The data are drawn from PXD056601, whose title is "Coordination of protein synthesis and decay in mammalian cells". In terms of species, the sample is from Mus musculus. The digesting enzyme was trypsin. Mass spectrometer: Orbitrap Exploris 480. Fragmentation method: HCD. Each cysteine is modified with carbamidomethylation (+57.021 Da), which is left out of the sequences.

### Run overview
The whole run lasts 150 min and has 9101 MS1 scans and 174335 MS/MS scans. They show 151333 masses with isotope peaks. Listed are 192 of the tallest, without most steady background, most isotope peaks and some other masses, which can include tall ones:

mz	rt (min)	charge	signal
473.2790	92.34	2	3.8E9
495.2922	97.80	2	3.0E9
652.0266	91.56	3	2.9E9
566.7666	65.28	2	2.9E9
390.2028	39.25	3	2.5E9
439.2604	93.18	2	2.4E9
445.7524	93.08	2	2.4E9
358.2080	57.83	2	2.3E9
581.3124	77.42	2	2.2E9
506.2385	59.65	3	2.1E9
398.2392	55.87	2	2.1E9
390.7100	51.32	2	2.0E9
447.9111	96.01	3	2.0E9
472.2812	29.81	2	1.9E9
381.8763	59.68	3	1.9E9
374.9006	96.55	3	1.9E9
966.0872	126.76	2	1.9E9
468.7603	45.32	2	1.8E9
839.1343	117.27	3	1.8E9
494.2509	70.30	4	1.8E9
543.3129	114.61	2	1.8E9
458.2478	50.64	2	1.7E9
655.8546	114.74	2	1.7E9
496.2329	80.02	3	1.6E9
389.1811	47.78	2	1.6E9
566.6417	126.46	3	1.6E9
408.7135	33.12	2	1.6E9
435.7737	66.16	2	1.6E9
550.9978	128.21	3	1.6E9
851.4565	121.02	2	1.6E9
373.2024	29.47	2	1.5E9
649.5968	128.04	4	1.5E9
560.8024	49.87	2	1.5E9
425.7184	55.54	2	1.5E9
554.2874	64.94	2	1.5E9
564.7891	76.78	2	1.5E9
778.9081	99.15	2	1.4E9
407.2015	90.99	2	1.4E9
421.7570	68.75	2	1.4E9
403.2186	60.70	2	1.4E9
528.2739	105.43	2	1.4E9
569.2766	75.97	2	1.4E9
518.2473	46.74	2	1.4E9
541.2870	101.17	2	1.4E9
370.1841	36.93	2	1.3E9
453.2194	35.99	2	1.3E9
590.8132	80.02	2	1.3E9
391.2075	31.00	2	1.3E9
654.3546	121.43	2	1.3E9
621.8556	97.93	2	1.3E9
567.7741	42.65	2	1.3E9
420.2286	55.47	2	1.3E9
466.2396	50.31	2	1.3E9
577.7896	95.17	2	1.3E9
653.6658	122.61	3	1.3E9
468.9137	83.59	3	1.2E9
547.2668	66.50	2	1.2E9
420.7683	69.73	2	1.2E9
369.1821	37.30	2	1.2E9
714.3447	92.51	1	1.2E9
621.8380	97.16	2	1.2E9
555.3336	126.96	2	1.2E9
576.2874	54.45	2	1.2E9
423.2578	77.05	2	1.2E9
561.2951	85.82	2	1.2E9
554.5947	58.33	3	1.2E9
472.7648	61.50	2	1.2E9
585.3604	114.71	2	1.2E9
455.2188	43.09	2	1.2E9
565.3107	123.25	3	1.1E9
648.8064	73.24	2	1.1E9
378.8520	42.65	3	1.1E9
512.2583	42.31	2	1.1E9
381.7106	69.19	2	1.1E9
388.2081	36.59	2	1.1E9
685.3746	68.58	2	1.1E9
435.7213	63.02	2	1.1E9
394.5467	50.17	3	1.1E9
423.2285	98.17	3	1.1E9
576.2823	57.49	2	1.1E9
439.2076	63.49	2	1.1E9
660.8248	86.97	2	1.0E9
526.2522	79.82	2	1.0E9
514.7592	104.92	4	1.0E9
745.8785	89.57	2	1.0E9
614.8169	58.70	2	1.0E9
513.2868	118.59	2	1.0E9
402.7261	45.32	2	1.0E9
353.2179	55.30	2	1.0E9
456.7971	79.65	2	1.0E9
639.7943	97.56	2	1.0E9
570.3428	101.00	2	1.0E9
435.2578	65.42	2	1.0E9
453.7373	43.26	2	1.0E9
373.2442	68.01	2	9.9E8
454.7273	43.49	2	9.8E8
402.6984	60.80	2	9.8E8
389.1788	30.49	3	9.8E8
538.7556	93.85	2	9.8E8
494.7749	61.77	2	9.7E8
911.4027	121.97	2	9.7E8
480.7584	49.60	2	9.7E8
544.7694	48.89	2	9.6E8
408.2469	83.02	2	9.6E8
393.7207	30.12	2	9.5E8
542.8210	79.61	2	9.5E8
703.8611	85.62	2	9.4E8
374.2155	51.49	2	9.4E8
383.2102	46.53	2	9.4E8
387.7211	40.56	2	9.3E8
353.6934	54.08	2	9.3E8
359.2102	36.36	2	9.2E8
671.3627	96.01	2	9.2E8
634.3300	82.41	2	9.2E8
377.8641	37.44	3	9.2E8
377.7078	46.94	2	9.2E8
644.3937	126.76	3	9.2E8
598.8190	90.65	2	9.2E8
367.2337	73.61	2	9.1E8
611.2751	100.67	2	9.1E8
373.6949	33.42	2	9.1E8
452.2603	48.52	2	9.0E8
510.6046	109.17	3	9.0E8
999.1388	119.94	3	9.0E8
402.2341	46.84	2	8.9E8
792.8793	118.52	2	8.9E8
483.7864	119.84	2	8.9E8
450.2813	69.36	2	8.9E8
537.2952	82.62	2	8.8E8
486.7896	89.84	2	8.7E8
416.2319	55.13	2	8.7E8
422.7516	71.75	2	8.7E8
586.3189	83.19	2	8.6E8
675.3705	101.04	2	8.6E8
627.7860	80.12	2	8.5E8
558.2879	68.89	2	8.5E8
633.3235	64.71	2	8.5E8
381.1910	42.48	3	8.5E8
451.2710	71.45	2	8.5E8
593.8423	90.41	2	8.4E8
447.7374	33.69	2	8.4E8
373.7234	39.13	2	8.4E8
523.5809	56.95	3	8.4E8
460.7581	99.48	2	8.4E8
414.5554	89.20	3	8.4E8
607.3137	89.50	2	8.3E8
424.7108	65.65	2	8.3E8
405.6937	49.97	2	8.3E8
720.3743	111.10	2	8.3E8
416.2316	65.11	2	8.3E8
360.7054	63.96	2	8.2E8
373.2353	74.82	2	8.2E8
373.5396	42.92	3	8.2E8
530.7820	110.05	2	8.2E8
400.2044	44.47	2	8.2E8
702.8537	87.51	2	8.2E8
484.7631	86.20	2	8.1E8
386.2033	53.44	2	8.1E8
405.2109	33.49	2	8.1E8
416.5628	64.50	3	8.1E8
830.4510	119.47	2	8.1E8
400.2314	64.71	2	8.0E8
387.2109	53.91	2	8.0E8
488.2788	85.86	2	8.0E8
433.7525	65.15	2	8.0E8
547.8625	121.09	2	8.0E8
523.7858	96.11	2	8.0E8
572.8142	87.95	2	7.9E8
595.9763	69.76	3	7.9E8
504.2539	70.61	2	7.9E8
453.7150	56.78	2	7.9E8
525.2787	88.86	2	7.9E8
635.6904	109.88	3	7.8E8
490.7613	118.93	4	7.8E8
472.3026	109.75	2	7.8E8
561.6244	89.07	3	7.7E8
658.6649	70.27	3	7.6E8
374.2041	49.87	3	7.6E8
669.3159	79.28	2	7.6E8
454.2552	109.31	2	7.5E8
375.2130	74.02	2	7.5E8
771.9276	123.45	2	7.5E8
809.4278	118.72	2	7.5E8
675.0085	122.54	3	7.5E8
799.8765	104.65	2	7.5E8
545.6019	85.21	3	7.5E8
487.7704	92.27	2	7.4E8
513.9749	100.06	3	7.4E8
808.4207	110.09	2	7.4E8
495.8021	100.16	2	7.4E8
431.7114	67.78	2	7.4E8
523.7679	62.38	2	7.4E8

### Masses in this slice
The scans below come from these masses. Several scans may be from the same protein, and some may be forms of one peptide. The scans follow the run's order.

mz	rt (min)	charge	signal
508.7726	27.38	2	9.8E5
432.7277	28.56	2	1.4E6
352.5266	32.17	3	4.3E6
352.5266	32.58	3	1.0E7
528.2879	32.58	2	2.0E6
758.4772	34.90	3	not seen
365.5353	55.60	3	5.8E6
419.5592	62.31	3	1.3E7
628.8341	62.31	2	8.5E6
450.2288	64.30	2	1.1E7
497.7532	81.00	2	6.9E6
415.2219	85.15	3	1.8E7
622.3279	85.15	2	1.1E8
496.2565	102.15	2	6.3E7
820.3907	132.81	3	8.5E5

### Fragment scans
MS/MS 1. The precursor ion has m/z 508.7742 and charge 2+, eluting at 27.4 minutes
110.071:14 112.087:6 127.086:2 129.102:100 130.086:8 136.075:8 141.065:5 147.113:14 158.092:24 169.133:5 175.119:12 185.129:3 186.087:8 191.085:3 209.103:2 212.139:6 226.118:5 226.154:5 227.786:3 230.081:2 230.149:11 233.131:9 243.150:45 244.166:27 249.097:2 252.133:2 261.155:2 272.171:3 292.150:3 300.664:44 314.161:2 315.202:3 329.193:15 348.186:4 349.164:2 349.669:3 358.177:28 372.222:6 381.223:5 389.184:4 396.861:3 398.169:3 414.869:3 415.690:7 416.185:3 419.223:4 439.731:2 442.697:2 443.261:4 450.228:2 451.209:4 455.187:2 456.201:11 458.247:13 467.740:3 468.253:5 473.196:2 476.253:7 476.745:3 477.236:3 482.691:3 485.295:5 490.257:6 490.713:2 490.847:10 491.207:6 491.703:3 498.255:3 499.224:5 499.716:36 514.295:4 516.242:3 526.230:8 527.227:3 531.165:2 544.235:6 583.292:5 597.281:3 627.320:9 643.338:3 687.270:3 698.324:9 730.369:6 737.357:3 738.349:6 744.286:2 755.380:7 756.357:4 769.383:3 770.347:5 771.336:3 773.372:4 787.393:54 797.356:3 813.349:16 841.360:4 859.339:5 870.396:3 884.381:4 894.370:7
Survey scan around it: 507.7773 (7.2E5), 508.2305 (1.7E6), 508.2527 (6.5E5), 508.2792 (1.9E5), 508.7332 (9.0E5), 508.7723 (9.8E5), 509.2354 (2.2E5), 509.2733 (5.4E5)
Ions assigned:
147.113	y1
244.166	y2
315.202	y3
372.222	y4
443.261	y5
514.295	y6
643.338	y7
730.369	y8
787.393	y9
458.247	y10++
230.149	b2
773.372	b9
129.102	y1-H2O
130.086	y1-NH3
226.154	y2-H2O
769.383	y9-H2O
212.139	b2-H2O
314.161	b7-H2O++
756.357	b9-NH3
226.118	internal-GAP
Match: TKGSEAAGAPK
Confidence in the match: very high
Source protein: Surfeit locus protein 6 (Surf6, P70279)
Another precursor seems to contribute: NADDDRGPR (2+), giving y1 175.119, b2 186.087, y2 272.171, y3 329.193, y4 485.295, b5 531.165, b6 687.270, b7 744.286

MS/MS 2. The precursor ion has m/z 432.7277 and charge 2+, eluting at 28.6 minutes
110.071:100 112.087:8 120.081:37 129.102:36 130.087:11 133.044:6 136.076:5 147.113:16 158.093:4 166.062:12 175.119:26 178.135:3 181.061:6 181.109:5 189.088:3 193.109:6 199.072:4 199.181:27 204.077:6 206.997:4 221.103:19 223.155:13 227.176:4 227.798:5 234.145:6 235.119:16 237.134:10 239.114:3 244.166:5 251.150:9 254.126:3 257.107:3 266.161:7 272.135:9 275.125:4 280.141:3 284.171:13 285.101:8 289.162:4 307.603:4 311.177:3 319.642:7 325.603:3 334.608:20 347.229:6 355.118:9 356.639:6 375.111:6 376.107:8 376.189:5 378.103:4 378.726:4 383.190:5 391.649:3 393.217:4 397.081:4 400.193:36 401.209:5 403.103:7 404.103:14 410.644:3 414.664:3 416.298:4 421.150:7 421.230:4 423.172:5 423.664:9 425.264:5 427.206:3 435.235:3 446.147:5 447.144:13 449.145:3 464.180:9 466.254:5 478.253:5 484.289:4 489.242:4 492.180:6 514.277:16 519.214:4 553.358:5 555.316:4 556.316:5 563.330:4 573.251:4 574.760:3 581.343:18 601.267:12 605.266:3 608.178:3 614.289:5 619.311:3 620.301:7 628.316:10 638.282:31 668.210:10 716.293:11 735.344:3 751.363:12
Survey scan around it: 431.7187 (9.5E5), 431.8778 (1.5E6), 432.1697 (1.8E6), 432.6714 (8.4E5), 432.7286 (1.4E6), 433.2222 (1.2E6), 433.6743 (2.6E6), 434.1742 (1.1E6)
Ions assigned:
147.113	y1
284.171	y2
421.230	y3
478.253	y4
638.282	y5
319.642	y5++
751.363	y6
376.189	y6++
227.176	b2
129.102	y1-H2O
130.087	y1-NH3
266.161	y2-H2O
199.181	a2
355.118	internal-CGH
492.180	internal-CGHH
110.071	imm(H)
133.044	imm(C(cam))
Match: LLCGHHK
Confidence in the match: very high
Source protein: Nuclear transcription factor, X-box binding-like 1 (Nfxl1, E9Q8I7)
Another precursor seems to contribute: M[Oxidation]HPHLSK (2+), giving y2 234.145, b2 285.101, y3 347.229, y4 484.289, b4 519.214, y5 581.343

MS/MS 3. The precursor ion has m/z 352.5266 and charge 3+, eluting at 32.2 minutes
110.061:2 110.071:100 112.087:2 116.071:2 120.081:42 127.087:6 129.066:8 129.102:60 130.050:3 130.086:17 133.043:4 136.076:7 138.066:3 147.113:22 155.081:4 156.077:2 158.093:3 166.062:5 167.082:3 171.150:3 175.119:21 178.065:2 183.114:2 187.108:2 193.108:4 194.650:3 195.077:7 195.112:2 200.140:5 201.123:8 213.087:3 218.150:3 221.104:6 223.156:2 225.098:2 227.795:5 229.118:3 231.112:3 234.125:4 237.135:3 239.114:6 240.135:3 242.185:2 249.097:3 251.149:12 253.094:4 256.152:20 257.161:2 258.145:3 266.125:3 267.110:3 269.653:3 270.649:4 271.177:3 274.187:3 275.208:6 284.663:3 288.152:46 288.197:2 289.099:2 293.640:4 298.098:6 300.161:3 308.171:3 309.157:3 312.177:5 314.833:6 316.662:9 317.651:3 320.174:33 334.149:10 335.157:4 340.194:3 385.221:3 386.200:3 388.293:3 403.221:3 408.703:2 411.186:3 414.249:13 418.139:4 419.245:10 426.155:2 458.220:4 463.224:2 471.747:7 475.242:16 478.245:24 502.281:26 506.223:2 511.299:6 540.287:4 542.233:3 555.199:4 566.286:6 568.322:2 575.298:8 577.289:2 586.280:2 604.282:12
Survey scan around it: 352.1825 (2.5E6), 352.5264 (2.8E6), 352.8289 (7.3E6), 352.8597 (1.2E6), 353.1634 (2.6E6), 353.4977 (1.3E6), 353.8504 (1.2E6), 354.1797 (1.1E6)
Ions assigned:
147.113	y1
275.208	y2
388.293	y3
194.650	y3++
403.221	y6++
471.747	y7++
314.833	y7+++
251.149	b2
411.186	b3
129.102	y1-H2O
130.086	y1-NH3
463.224	y7-NH3++
223.156	a2
418.139	internal-CQE
426.155	internal-HCQ
555.199	internal-HCQE
110.071	imm(H)
133.043	imm(C(cam))
Match: LHCQELKK
Confidence in the match: very high
Source protein: Guanine nucleotide-binding protein-like 3 (Gnl3, Q8CI11)

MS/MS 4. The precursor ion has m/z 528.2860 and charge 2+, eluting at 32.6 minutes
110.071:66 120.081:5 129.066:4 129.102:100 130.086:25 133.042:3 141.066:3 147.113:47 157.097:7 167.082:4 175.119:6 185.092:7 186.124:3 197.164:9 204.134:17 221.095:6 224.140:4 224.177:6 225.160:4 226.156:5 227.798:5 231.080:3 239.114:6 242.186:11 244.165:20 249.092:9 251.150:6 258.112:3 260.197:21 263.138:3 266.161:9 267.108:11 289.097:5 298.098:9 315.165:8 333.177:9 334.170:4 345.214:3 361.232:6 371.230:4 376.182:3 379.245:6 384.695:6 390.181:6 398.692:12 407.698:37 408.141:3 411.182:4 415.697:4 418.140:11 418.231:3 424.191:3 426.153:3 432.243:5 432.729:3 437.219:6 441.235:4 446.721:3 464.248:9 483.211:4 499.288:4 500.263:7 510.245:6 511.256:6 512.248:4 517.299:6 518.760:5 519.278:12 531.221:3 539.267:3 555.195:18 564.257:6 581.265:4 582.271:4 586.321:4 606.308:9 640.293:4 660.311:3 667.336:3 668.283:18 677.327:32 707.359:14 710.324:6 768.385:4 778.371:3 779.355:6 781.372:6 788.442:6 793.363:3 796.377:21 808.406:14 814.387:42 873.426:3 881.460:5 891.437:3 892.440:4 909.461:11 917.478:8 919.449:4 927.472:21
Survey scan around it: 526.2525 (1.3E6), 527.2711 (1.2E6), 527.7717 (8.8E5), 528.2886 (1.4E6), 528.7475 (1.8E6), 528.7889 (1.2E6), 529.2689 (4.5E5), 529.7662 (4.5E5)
Ions assigned:
147.113	y1
260.197	y2
517.299	y4
677.327	y5
814.387	y6
407.698	y6++
927.472	y7
242.186	b2
379.245	b3
667.336	b5
334.170	b5++
796.377	b6
398.692	b6++
909.461	b7
129.102	y1-H2O
130.086	y1-NH3
371.230	y3-H2O
499.288	y4-H2O
224.177	b2-H2O
225.160	b2-NH3
361.232	b3-H2O
778.371	b6-H2O
779.355	b6-NH3
390.181	b6-NH3++
892.440	b7-NH3
446.721	b7-NH3++
768.385	a6
881.460	a7
519.278	prec-H2O++
251.150	internal-LH
289.097	internal-CQ
298.098	internal-HC
411.182	internal-LHC
418.140	internal-CQE
426.153	internal-HCQ
531.221	internal-CQEL
555.195	internal-HCQE
110.071	imm(H)
133.042	imm(C(cam))
Match: KLHCQELK
Confidence in the match: very high
Source protein: Guanine nucleotide-binding protein-like 3 (Gnl3, Q8CI11)
Another precursor seems to contribute: M[Oxidation]TTTSSVEGK (2+), giving y2 204.134, b2 249.092, y3 333.177, y4 432.243, y6 606.308, y7 707.359, y8 808.406

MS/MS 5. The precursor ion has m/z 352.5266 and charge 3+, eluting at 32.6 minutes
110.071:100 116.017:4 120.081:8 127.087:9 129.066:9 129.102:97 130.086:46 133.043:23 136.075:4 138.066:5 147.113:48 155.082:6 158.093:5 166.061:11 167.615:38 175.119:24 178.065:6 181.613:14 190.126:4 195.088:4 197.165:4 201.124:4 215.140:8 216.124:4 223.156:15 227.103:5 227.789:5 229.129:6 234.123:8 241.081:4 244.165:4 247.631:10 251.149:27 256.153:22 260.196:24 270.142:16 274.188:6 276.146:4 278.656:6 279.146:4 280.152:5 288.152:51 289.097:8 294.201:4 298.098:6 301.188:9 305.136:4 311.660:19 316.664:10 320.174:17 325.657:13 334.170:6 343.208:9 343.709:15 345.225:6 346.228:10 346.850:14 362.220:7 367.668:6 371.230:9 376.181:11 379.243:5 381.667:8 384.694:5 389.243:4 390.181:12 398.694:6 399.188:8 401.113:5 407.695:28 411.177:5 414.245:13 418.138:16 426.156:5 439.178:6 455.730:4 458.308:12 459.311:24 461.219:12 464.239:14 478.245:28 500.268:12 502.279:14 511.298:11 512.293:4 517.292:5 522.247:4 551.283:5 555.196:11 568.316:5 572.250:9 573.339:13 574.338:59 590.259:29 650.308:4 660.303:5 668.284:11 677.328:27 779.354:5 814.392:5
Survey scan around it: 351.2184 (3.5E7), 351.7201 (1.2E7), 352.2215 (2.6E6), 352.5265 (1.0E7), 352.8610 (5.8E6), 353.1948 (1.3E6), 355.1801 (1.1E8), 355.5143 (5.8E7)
The same neutral mass as scan 4, in a different charge state and at about the same time. The peaks in common include that scan's b5++, b6++, y1, y2, y4, y5, y6 and y6++.
Ions assigned:
147.113	y1
260.196	y2
389.243	y3
517.292	y4
677.328	y5
814.392	y6
407.695	y6++
464.239	y7++
379.243	b3
190.126	b3++
270.142	b4++
334.170	b5++
398.694	b6++
129.102	y1-H2O
130.086	y1-NH3
371.230	y3-H2O
500.268	y4-NH3
660.303	y5-NH3
399.188	y6-NH3++
455.730	y7-NH3++
362.220	b3-NH3
181.613	b3-NH3++
522.247	b4-NH3
650.308	b5-NH3
325.657	b5-NH3++
779.354	b6-NH3
390.181	b6-NH3++
346.850	prec-NH3+++
418.138	internal-CQE
426.156	internal-HCQ
555.196	internal-HCQE
110.071	imm(H)
133.043	imm(C(cam))
Match: KLHCQELK
Confidence in the match: very high
Source protein: Guanine nucleotide-binding protein-like 3 (Gnl3, Q8CI11)

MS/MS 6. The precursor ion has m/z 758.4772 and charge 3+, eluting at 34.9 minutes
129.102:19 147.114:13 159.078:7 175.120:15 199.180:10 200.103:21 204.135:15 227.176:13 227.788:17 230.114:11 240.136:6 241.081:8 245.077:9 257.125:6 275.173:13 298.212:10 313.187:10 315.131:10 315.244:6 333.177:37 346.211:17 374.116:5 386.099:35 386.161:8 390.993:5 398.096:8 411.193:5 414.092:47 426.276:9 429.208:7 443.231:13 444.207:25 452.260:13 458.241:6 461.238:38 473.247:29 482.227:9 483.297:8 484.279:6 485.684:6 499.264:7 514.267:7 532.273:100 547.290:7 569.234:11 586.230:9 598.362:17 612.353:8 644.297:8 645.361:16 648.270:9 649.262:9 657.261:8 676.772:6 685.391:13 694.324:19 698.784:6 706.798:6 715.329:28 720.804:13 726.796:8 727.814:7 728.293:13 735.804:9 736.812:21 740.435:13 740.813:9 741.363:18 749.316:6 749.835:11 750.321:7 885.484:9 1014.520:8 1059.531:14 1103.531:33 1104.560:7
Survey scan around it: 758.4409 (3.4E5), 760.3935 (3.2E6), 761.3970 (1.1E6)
Ions assigned: no assignments
Match: none found

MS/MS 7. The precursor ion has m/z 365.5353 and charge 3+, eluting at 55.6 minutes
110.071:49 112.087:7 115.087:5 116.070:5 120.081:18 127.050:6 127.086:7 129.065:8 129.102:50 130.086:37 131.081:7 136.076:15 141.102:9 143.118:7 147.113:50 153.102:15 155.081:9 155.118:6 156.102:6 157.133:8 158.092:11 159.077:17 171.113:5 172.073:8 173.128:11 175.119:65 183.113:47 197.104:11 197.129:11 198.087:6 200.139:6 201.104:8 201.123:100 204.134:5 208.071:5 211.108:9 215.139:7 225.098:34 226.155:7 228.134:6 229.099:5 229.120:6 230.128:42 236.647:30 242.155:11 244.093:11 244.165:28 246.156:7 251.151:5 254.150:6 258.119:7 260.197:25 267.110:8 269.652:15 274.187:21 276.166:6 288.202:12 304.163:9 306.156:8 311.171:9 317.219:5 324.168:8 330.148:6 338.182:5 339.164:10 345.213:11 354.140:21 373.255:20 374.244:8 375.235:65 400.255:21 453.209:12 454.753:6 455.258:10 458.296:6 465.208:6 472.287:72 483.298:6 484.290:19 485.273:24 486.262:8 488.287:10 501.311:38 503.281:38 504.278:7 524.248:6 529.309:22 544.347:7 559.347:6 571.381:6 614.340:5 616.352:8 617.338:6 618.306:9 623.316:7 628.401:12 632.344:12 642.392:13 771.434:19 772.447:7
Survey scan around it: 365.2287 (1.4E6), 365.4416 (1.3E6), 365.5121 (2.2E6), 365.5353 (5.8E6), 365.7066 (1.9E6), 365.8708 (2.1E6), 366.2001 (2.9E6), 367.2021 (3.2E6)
Ions assigned:
175.119	y1
288.202	y2
375.235	y3
472.287	y4
236.647	y4++
529.309	y5
642.392	y6
771.434	y7
454.753	y8++
324.168	b3
453.209	b4
623.316	b6
158.092	y1-NH3
455.258	y4-NH3
228.134	y4-NH3++
306.156	b3-H2O
354.140	internal-SHE
110.071	imm(H)
112.087	imm(R-NH3)
Match: VSHELGPSLR
Confidence in the match: very high
Source protein: ATP-dependent RNA helicase DHX30 (Dhx30, Q99PU8)
Another precursor seems to contribute: TGLITPK (2+), giving y1 147.113, b2 159.077, y2 244.165, y3 345.213, y4 458.296, y5 571.381, y6 628.401

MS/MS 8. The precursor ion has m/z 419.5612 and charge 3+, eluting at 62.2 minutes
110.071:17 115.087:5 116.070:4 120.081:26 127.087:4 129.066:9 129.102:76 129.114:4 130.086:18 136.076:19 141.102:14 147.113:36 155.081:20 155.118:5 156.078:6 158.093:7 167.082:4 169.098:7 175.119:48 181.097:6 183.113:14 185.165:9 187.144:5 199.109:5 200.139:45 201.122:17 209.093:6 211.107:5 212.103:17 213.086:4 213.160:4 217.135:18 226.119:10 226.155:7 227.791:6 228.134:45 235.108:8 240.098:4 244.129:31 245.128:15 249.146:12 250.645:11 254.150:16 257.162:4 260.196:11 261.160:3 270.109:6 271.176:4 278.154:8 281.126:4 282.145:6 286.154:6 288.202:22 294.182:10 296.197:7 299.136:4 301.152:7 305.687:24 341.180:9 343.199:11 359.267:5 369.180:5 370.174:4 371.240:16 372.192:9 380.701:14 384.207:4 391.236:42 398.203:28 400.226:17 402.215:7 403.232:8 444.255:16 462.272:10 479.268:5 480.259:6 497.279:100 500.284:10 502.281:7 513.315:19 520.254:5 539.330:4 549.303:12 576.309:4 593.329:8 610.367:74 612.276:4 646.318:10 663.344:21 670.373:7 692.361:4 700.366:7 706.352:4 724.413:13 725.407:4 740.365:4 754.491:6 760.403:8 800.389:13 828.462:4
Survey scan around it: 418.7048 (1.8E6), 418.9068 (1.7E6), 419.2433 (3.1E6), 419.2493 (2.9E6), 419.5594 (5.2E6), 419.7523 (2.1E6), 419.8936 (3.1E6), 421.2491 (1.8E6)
Ions assigned:
147.113	y1
294.182	y2
391.236	y3
462.272	y4
549.303	y5
663.344	y6
760.403	y7
380.701	y7++
244.129	b2
341.180	b3
398.203	b4
497.279	b5
129.102	y1-H2O
130.086	y1-NH3
646.318	y6-NH3
372.192	y7-NH3++
226.119	b2-H2O
479.268	b5-H2O
576.309	b6-H2O
254.150	internal-PGV
270.109	internal-DPG
281.126	internal-PNS-H2O
299.136	internal-PNS
369.180	internal-DPGV
370.174	internal-PNSA
120.081	imm(F)
Match: KDPGVPNSAPFK
Confidence in the match: very high
Source protein: Guanine nucleotide-binding protein-like 3 (Gnl3, Q8CI11)

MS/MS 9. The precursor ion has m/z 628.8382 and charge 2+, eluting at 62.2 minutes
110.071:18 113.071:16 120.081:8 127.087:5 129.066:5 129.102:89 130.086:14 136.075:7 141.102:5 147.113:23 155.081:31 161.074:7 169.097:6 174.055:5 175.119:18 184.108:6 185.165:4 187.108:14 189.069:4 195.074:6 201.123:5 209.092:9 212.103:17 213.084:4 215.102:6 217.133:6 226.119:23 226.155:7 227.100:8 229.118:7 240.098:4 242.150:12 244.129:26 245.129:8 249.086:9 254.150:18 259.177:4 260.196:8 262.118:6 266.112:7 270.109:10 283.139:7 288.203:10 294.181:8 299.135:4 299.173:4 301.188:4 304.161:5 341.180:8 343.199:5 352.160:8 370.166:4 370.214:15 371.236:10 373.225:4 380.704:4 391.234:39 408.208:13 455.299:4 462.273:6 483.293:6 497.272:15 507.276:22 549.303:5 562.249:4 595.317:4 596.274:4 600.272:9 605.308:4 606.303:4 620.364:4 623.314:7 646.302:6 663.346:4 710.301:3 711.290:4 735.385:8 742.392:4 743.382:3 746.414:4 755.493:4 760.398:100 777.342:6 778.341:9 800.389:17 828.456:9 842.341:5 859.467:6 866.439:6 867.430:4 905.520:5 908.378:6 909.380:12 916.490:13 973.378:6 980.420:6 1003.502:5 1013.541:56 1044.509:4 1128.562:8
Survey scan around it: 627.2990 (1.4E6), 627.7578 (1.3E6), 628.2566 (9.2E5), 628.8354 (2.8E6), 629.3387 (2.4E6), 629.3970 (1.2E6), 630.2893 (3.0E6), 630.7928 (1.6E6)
The same neutral mass as scan 8, at another charge and at about the same time. The peaks in common include that scan's y1, y2, y3, y4, y5, y6, y7 and y7++.
Ions assigned:
147.113	y1
294.181	y2
391.234	y3
462.273	y4
549.303	y5
663.346	y6
760.398	y7
380.704	y7++
859.467	y8
916.490	y9
1013.541	y10
507.276	y10++
1128.562	y11
244.129	b2
341.180	b3
497.272	b5
866.439	b9
129.102	y1-H2O
130.086	y1-NH3
373.225	y3-H2O
742.392	y7-H2O
226.119	b2-H2O
227.100	b2-NH3
254.150	internal-PGV
270.109	internal-DPG
299.135	internal-PNS
120.081	imm(F)
Match: KDPGVPNSAPFK
Confidence in the match: very high
Source protein: Guanine nucleotide-binding protein-like 3 (Gnl3, Q8CI11)

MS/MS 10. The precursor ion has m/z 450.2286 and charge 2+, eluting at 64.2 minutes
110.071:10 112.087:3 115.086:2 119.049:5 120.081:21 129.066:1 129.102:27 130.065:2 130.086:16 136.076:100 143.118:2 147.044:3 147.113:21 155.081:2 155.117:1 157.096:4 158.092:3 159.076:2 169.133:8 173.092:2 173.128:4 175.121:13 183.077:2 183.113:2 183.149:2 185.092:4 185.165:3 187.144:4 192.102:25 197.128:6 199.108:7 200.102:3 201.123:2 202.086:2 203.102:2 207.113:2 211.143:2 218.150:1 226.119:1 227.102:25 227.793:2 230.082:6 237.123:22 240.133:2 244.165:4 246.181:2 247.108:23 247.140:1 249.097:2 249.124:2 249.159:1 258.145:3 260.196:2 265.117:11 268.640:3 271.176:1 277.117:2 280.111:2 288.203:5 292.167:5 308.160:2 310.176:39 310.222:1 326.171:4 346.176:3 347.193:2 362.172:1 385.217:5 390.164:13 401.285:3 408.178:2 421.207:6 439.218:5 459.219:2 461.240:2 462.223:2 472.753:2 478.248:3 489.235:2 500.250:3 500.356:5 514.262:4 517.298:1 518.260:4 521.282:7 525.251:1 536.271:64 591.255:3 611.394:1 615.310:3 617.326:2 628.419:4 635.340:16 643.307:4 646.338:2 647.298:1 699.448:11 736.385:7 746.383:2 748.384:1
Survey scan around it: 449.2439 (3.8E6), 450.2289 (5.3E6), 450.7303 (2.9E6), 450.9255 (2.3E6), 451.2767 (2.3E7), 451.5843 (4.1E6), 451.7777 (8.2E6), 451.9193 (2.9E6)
Ions assigned:
147.113	y1
310.176	y2
439.218	y3
536.271	y4
268.640	y4++
635.340	y5
736.385	y6
265.117	b2
461.240	b4
129.102	y1-H2O
130.086	y1-NH3
292.167	y2-H2O
421.207	y3-H2O
518.260	y4-H2O
617.326	y5-H2O
247.108	b2-H2O
346.176	b3-H2O
237.123	a2
169.133	internal-VP-CO
173.128	internal-TV-CO
183.113	internal-TV-H2O
197.128	internal-VP
199.108	internal-PE-CO
201.123	internal-TV
227.102	internal-PE
308.160	internal-VPE-H2O
326.171	internal-VPE
390.164	internal-PEY
489.235	internal-VPEY
136.076	imm(Y)
Match: YTVPEYK
Confidence in the match: very high
Source protein: Guanine nucleotide-binding protein-like 3 (Gnl3, Q8CI11)
Another precursor seems to contribute: RLDEELEDAEK (3+), giving y3 347.193, b3 385.217, y4 462.223, b4 514.262, b5 643.307

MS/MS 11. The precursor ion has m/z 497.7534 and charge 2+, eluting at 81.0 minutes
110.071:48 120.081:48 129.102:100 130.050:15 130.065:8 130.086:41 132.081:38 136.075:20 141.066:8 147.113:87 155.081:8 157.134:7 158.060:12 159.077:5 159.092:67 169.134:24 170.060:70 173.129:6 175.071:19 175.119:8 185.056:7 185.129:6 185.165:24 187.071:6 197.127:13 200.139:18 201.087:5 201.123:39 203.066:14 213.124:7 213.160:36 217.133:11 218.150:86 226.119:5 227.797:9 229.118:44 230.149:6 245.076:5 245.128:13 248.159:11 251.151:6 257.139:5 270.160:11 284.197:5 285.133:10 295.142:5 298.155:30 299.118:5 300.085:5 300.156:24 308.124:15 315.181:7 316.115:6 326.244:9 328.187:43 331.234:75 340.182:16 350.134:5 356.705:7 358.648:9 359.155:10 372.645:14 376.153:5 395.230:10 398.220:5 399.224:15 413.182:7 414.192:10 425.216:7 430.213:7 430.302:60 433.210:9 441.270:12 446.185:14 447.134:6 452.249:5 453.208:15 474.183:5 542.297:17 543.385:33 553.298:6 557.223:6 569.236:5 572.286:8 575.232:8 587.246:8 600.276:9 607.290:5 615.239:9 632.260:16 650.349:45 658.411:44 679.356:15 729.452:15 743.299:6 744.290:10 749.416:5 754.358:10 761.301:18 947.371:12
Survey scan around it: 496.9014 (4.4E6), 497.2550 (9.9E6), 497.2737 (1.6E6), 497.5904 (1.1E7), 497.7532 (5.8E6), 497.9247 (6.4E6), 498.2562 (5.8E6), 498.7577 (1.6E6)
Ions assigned:
147.113	y1
248.159	y2
395.230	y3
542.297	y4
679.356	y5
340.182	y5++
203.066	b2
453.208	b4
600.276	b5
129.102	y1-H2O
130.086	y1-NH3
230.149	y2-H2O
185.056	b2-H2O
175.071	a2
425.216	a4
572.286	a5
110.071	imm(H)
120.081	imm(F)
Match: DSLHFFTK
Confidence in the match: very high
Source protein: Guanine nucleotide-binding protein-like 3 (Gnl3, Q8CI11)
Another precursor seems to contribute: WKDSDEADLVLAK (3+), giving y2 218.150, b2 315.181, y3 331.234, y4 430.302, y5 543.385, y6 658.411, y7 729.452, b8 947.371

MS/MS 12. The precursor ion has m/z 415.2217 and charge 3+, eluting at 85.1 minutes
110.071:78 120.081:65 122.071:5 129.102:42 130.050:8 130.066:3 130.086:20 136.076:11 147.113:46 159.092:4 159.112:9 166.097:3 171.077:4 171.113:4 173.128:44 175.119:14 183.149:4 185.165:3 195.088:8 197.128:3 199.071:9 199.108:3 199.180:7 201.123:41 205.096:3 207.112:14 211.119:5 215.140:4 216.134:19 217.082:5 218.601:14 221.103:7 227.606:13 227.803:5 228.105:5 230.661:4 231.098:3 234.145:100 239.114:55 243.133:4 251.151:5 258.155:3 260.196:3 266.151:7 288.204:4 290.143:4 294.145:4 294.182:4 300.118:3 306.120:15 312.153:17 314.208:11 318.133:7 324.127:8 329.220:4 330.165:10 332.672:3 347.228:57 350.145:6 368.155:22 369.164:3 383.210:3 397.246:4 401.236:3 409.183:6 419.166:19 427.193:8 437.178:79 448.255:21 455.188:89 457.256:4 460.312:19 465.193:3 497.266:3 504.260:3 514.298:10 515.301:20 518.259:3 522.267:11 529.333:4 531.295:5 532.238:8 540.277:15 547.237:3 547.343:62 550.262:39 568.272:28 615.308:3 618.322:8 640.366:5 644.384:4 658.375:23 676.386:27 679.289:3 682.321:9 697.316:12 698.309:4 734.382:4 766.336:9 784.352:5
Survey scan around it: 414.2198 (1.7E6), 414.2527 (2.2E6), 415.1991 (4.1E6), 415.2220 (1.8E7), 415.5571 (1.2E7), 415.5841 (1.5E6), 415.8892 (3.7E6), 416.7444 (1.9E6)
Ions assigned:
147.113	y1
234.145	y2
347.228	y3
460.312	y4
230.661	y4++
547.343	y5
676.386	y6
239.114	b2
368.155	b3
455.188	b4
568.272	b5
697.316	b6
784.352	b7
129.102	y1-H2O
130.086	y1-NH3
216.134	y2-H2O
329.220	y3-H2O
529.333	y5-H2O
658.375	y6-H2O
221.103	b2-H2O
350.145	b3-H2O
437.178	b4-H2O
550.262	b5-H2O
766.336	b7-H2O
540.277	b10-H2O++
211.119	a2
427.193	a4
173.128	internal-SL-CO
199.071	internal-ES-H2O
201.123	internal-SL
215.140	internal-LE-CO
217.082	internal-ES
231.098	internal-TE
243.133	internal-LE
312.153	internal-ESL-H2O
314.208	internal-SLL
330.165	internal-ESL
110.071	imm(H)
Match: HTESLESLLSK
Confidence in the match: very high
Source protein: Cytoskeleton-associated protein 4 (Ckap4, Q8BMK4)

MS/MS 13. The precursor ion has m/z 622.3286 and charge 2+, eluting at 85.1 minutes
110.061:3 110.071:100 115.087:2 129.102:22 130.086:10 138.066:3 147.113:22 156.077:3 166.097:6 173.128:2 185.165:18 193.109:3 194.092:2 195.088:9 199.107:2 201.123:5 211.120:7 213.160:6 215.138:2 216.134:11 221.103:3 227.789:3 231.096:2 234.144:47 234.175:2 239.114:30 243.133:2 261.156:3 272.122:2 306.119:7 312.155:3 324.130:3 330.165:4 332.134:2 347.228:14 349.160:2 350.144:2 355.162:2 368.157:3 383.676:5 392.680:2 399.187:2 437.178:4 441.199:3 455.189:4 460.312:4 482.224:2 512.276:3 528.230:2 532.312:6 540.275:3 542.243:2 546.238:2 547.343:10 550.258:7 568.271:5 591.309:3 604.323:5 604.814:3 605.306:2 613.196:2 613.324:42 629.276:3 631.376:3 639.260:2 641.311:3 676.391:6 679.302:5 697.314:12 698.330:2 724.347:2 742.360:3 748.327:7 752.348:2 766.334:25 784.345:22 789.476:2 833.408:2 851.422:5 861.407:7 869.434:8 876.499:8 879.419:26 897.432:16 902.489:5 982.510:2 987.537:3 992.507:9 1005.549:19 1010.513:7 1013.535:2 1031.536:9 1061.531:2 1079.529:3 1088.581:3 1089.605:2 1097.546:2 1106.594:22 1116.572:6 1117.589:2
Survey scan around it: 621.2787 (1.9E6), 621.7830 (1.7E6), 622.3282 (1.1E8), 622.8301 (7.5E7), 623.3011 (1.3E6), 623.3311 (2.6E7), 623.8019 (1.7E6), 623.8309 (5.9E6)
The same neutral mass as scan 12, at another charge and at about the same time. Shared peaks include that scan's b6, b7, y1, y2, y3, y4, y5 and y6.
Ions assigned:
147.113	y1
234.144	y2
347.228	y3
460.312	y4
547.343	y5
676.391	y6
789.476	y7
876.499	y8
1005.549	y9
1106.594	y10
239.114	b2
368.157	b3
455.189	b4
568.271	b5
697.314	b6
349.160	b6++
784.345	b7
392.680	b7++
897.432	b8
1010.513	b9
1097.546	b10
129.102	y1-H2O
130.086	y1-NH3
216.134	y2-H2O
987.537	y9-H2O
1088.581	y10-H2O
221.103	b2-H2O
350.144	b3-H2O
437.178	b4-H2O
550.258	b5-H2O
679.302	b6-H2O
766.334	b7-H2O
383.676	b7-H2O++
879.419	b8-H2O
992.507	b9-H2O
1079.529	b10-H2O
540.275	b10-H2O++
211.120	a2
869.434	a8
613.324	prec-H2O++
173.128	internal-SL-CO
201.123	internal-SL
215.138	internal-LE-CO
231.096	internal-TE
243.133	internal-LE
312.155	internal-ESL-H2O
330.165	internal-ESL
110.071	imm(H)
Match: HTESLESLLSK
Confidence in the match: very high
Source protein: Cytoskeleton-associated protein 4 (Ckap4, Q8BMK4)

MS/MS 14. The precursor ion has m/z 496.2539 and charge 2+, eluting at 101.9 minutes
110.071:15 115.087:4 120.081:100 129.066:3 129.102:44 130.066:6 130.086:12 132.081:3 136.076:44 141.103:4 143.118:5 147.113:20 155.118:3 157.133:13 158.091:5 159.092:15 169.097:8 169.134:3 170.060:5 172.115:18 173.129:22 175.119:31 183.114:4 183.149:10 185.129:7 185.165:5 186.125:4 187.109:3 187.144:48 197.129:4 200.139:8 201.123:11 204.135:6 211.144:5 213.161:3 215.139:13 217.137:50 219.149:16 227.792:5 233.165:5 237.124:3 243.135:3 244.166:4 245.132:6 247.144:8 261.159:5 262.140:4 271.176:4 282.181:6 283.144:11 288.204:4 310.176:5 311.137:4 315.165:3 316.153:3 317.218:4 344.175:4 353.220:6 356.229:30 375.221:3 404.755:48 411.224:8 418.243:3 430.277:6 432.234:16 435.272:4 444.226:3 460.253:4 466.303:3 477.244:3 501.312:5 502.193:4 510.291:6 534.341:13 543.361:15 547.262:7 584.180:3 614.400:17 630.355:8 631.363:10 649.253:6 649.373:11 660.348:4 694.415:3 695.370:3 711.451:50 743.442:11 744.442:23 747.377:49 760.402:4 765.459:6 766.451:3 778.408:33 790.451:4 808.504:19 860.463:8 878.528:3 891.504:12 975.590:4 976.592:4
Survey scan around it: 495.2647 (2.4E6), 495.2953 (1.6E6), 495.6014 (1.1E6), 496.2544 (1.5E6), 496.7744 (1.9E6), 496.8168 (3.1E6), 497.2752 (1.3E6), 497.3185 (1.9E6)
Ions assigned:
175.119	y1
432.234	y3
547.262	y4
660.348	y5
747.377	y6
860.463	y7
245.132	b2
158.091	y1-NH3
344.175	y2-NH3
217.137	a2
159.092	imm(W)
Match: MISLDAWR
Confidence in the match: very high
Source protein: 5'-3' exoribonuclease 1 (Xrn1, P97789)
Another precursor seems to contribute: ALPPALAALR (2+), giving b2 185.129, b3 282.181, y2 288.204, y4 430.277, y5 543.361, y6 614.400, y7 711.451, y8 808.504

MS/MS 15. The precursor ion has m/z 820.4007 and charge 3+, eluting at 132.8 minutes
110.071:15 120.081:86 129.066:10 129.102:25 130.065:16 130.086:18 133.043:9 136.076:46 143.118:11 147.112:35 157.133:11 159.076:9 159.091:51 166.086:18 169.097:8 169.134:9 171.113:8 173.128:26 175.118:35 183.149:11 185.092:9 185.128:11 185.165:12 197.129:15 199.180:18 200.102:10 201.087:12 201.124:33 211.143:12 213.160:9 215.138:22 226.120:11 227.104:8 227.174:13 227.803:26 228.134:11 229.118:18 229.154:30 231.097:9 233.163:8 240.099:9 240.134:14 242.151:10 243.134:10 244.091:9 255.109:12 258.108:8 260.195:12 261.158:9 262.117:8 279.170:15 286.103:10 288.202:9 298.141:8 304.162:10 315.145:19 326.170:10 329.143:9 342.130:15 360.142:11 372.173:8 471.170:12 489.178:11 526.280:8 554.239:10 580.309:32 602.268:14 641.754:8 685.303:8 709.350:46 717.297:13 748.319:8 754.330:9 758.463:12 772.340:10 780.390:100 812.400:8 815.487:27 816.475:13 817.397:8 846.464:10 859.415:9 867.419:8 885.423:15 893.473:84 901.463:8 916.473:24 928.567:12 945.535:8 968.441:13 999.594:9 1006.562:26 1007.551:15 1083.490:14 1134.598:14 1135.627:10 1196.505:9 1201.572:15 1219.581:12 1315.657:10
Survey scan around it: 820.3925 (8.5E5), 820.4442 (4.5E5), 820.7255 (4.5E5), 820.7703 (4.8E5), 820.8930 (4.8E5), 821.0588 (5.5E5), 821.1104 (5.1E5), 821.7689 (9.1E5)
Ions assigned:
175.118	y1
304.162	y2
580.309	y4
709.350	y5
780.390	y6
893.473	y7
1006.562	y8
717.297	b6
1196.505	b11
129.102	a2
329.143	internal-AEQ
136.076	imm(Y)
159.091	imm(W)
Match: VGNEWMYSSAAEQLLAEYIER
Confidence in the match: high
Source protein: 5'-3' exoribonuclease 1 (Xrn1, P97789)

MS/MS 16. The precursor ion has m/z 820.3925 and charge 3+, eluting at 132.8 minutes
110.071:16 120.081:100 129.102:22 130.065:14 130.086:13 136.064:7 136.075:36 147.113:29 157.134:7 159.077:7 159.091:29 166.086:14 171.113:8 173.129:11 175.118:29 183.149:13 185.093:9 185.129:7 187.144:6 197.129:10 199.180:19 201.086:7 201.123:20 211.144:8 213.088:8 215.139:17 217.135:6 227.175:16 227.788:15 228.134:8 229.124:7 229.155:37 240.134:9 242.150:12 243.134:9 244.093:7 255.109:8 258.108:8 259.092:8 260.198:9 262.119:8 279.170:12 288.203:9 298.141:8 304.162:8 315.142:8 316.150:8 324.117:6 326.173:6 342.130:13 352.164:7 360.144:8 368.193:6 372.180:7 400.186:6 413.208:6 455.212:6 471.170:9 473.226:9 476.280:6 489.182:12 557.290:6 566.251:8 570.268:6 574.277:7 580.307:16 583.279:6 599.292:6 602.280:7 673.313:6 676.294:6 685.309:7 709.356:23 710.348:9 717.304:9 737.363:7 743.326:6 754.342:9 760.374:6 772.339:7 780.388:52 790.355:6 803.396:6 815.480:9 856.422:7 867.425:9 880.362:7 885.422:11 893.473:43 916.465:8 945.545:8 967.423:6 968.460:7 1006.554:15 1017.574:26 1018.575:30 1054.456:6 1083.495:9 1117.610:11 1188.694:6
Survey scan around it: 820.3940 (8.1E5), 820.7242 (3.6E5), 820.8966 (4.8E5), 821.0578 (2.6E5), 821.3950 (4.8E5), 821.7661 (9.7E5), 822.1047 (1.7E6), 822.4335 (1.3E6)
Same precursor as scan 15 and at about the same time. Shared peaks include scan 15's b6, y1, y2, y4, y5, y6, y7 and y8.
Ions assigned:
175.118	y1
304.162	y2
580.307	y4
709.356	y5
780.388	y6
893.473	y7
1006.554	y8
400.186	b4
717.304	b6
880.362	b7
129.102	a2
136.075	imm(Y)
159.091	imm(W)
Match: VGNEWMYSSAAEQLLAEYIER
Confidence in the match: very high
Source protein: 5'-3' exoribonuclease 1 (Xrn1, P97789)

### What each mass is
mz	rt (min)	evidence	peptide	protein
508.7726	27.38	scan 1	TKGSEAAGAPK	Surf6
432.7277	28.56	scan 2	LLCGHHK	Nfxl1
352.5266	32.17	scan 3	LHCQELKK	Gnl3
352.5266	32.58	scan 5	KLHCQELK	Gnl3
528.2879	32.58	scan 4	KLHCQELK	Gnl3
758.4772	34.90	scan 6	unknown	-
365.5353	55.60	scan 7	VSHELGPSLR	Dhx30
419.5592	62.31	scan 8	KDPGVPNSAPFK	Gnl3
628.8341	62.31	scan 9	KDPGVPNSAPFK	Gnl3
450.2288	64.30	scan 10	YTVPEYK	Gnl3
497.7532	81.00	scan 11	DSLHFFTK	Gnl3
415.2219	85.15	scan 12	HTESLESLLSK	Ckap4
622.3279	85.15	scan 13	HTESLESLLSK	Ckap4
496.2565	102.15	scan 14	MISLDAWR	Xrn1
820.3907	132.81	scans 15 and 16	VGNEWMYSSAAEQLLAEYIER	Xrn1

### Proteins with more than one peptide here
- Scans 3, 4, 5, 8, 9, 10 and 11: 5 peptides of Guanine nucleotide-binding protein-like 3 (Gnl3, Q8CI11). These scans cover residues 46-57, 126-134 and 348-362 of its 538 residues.
- Scans 14, 15 and 16: 2 peptides of 5'-3' exoribonuclease 1 (Xrn1, P97789). These scans cover residues 631-638 and 973-993 of its 1719 residues.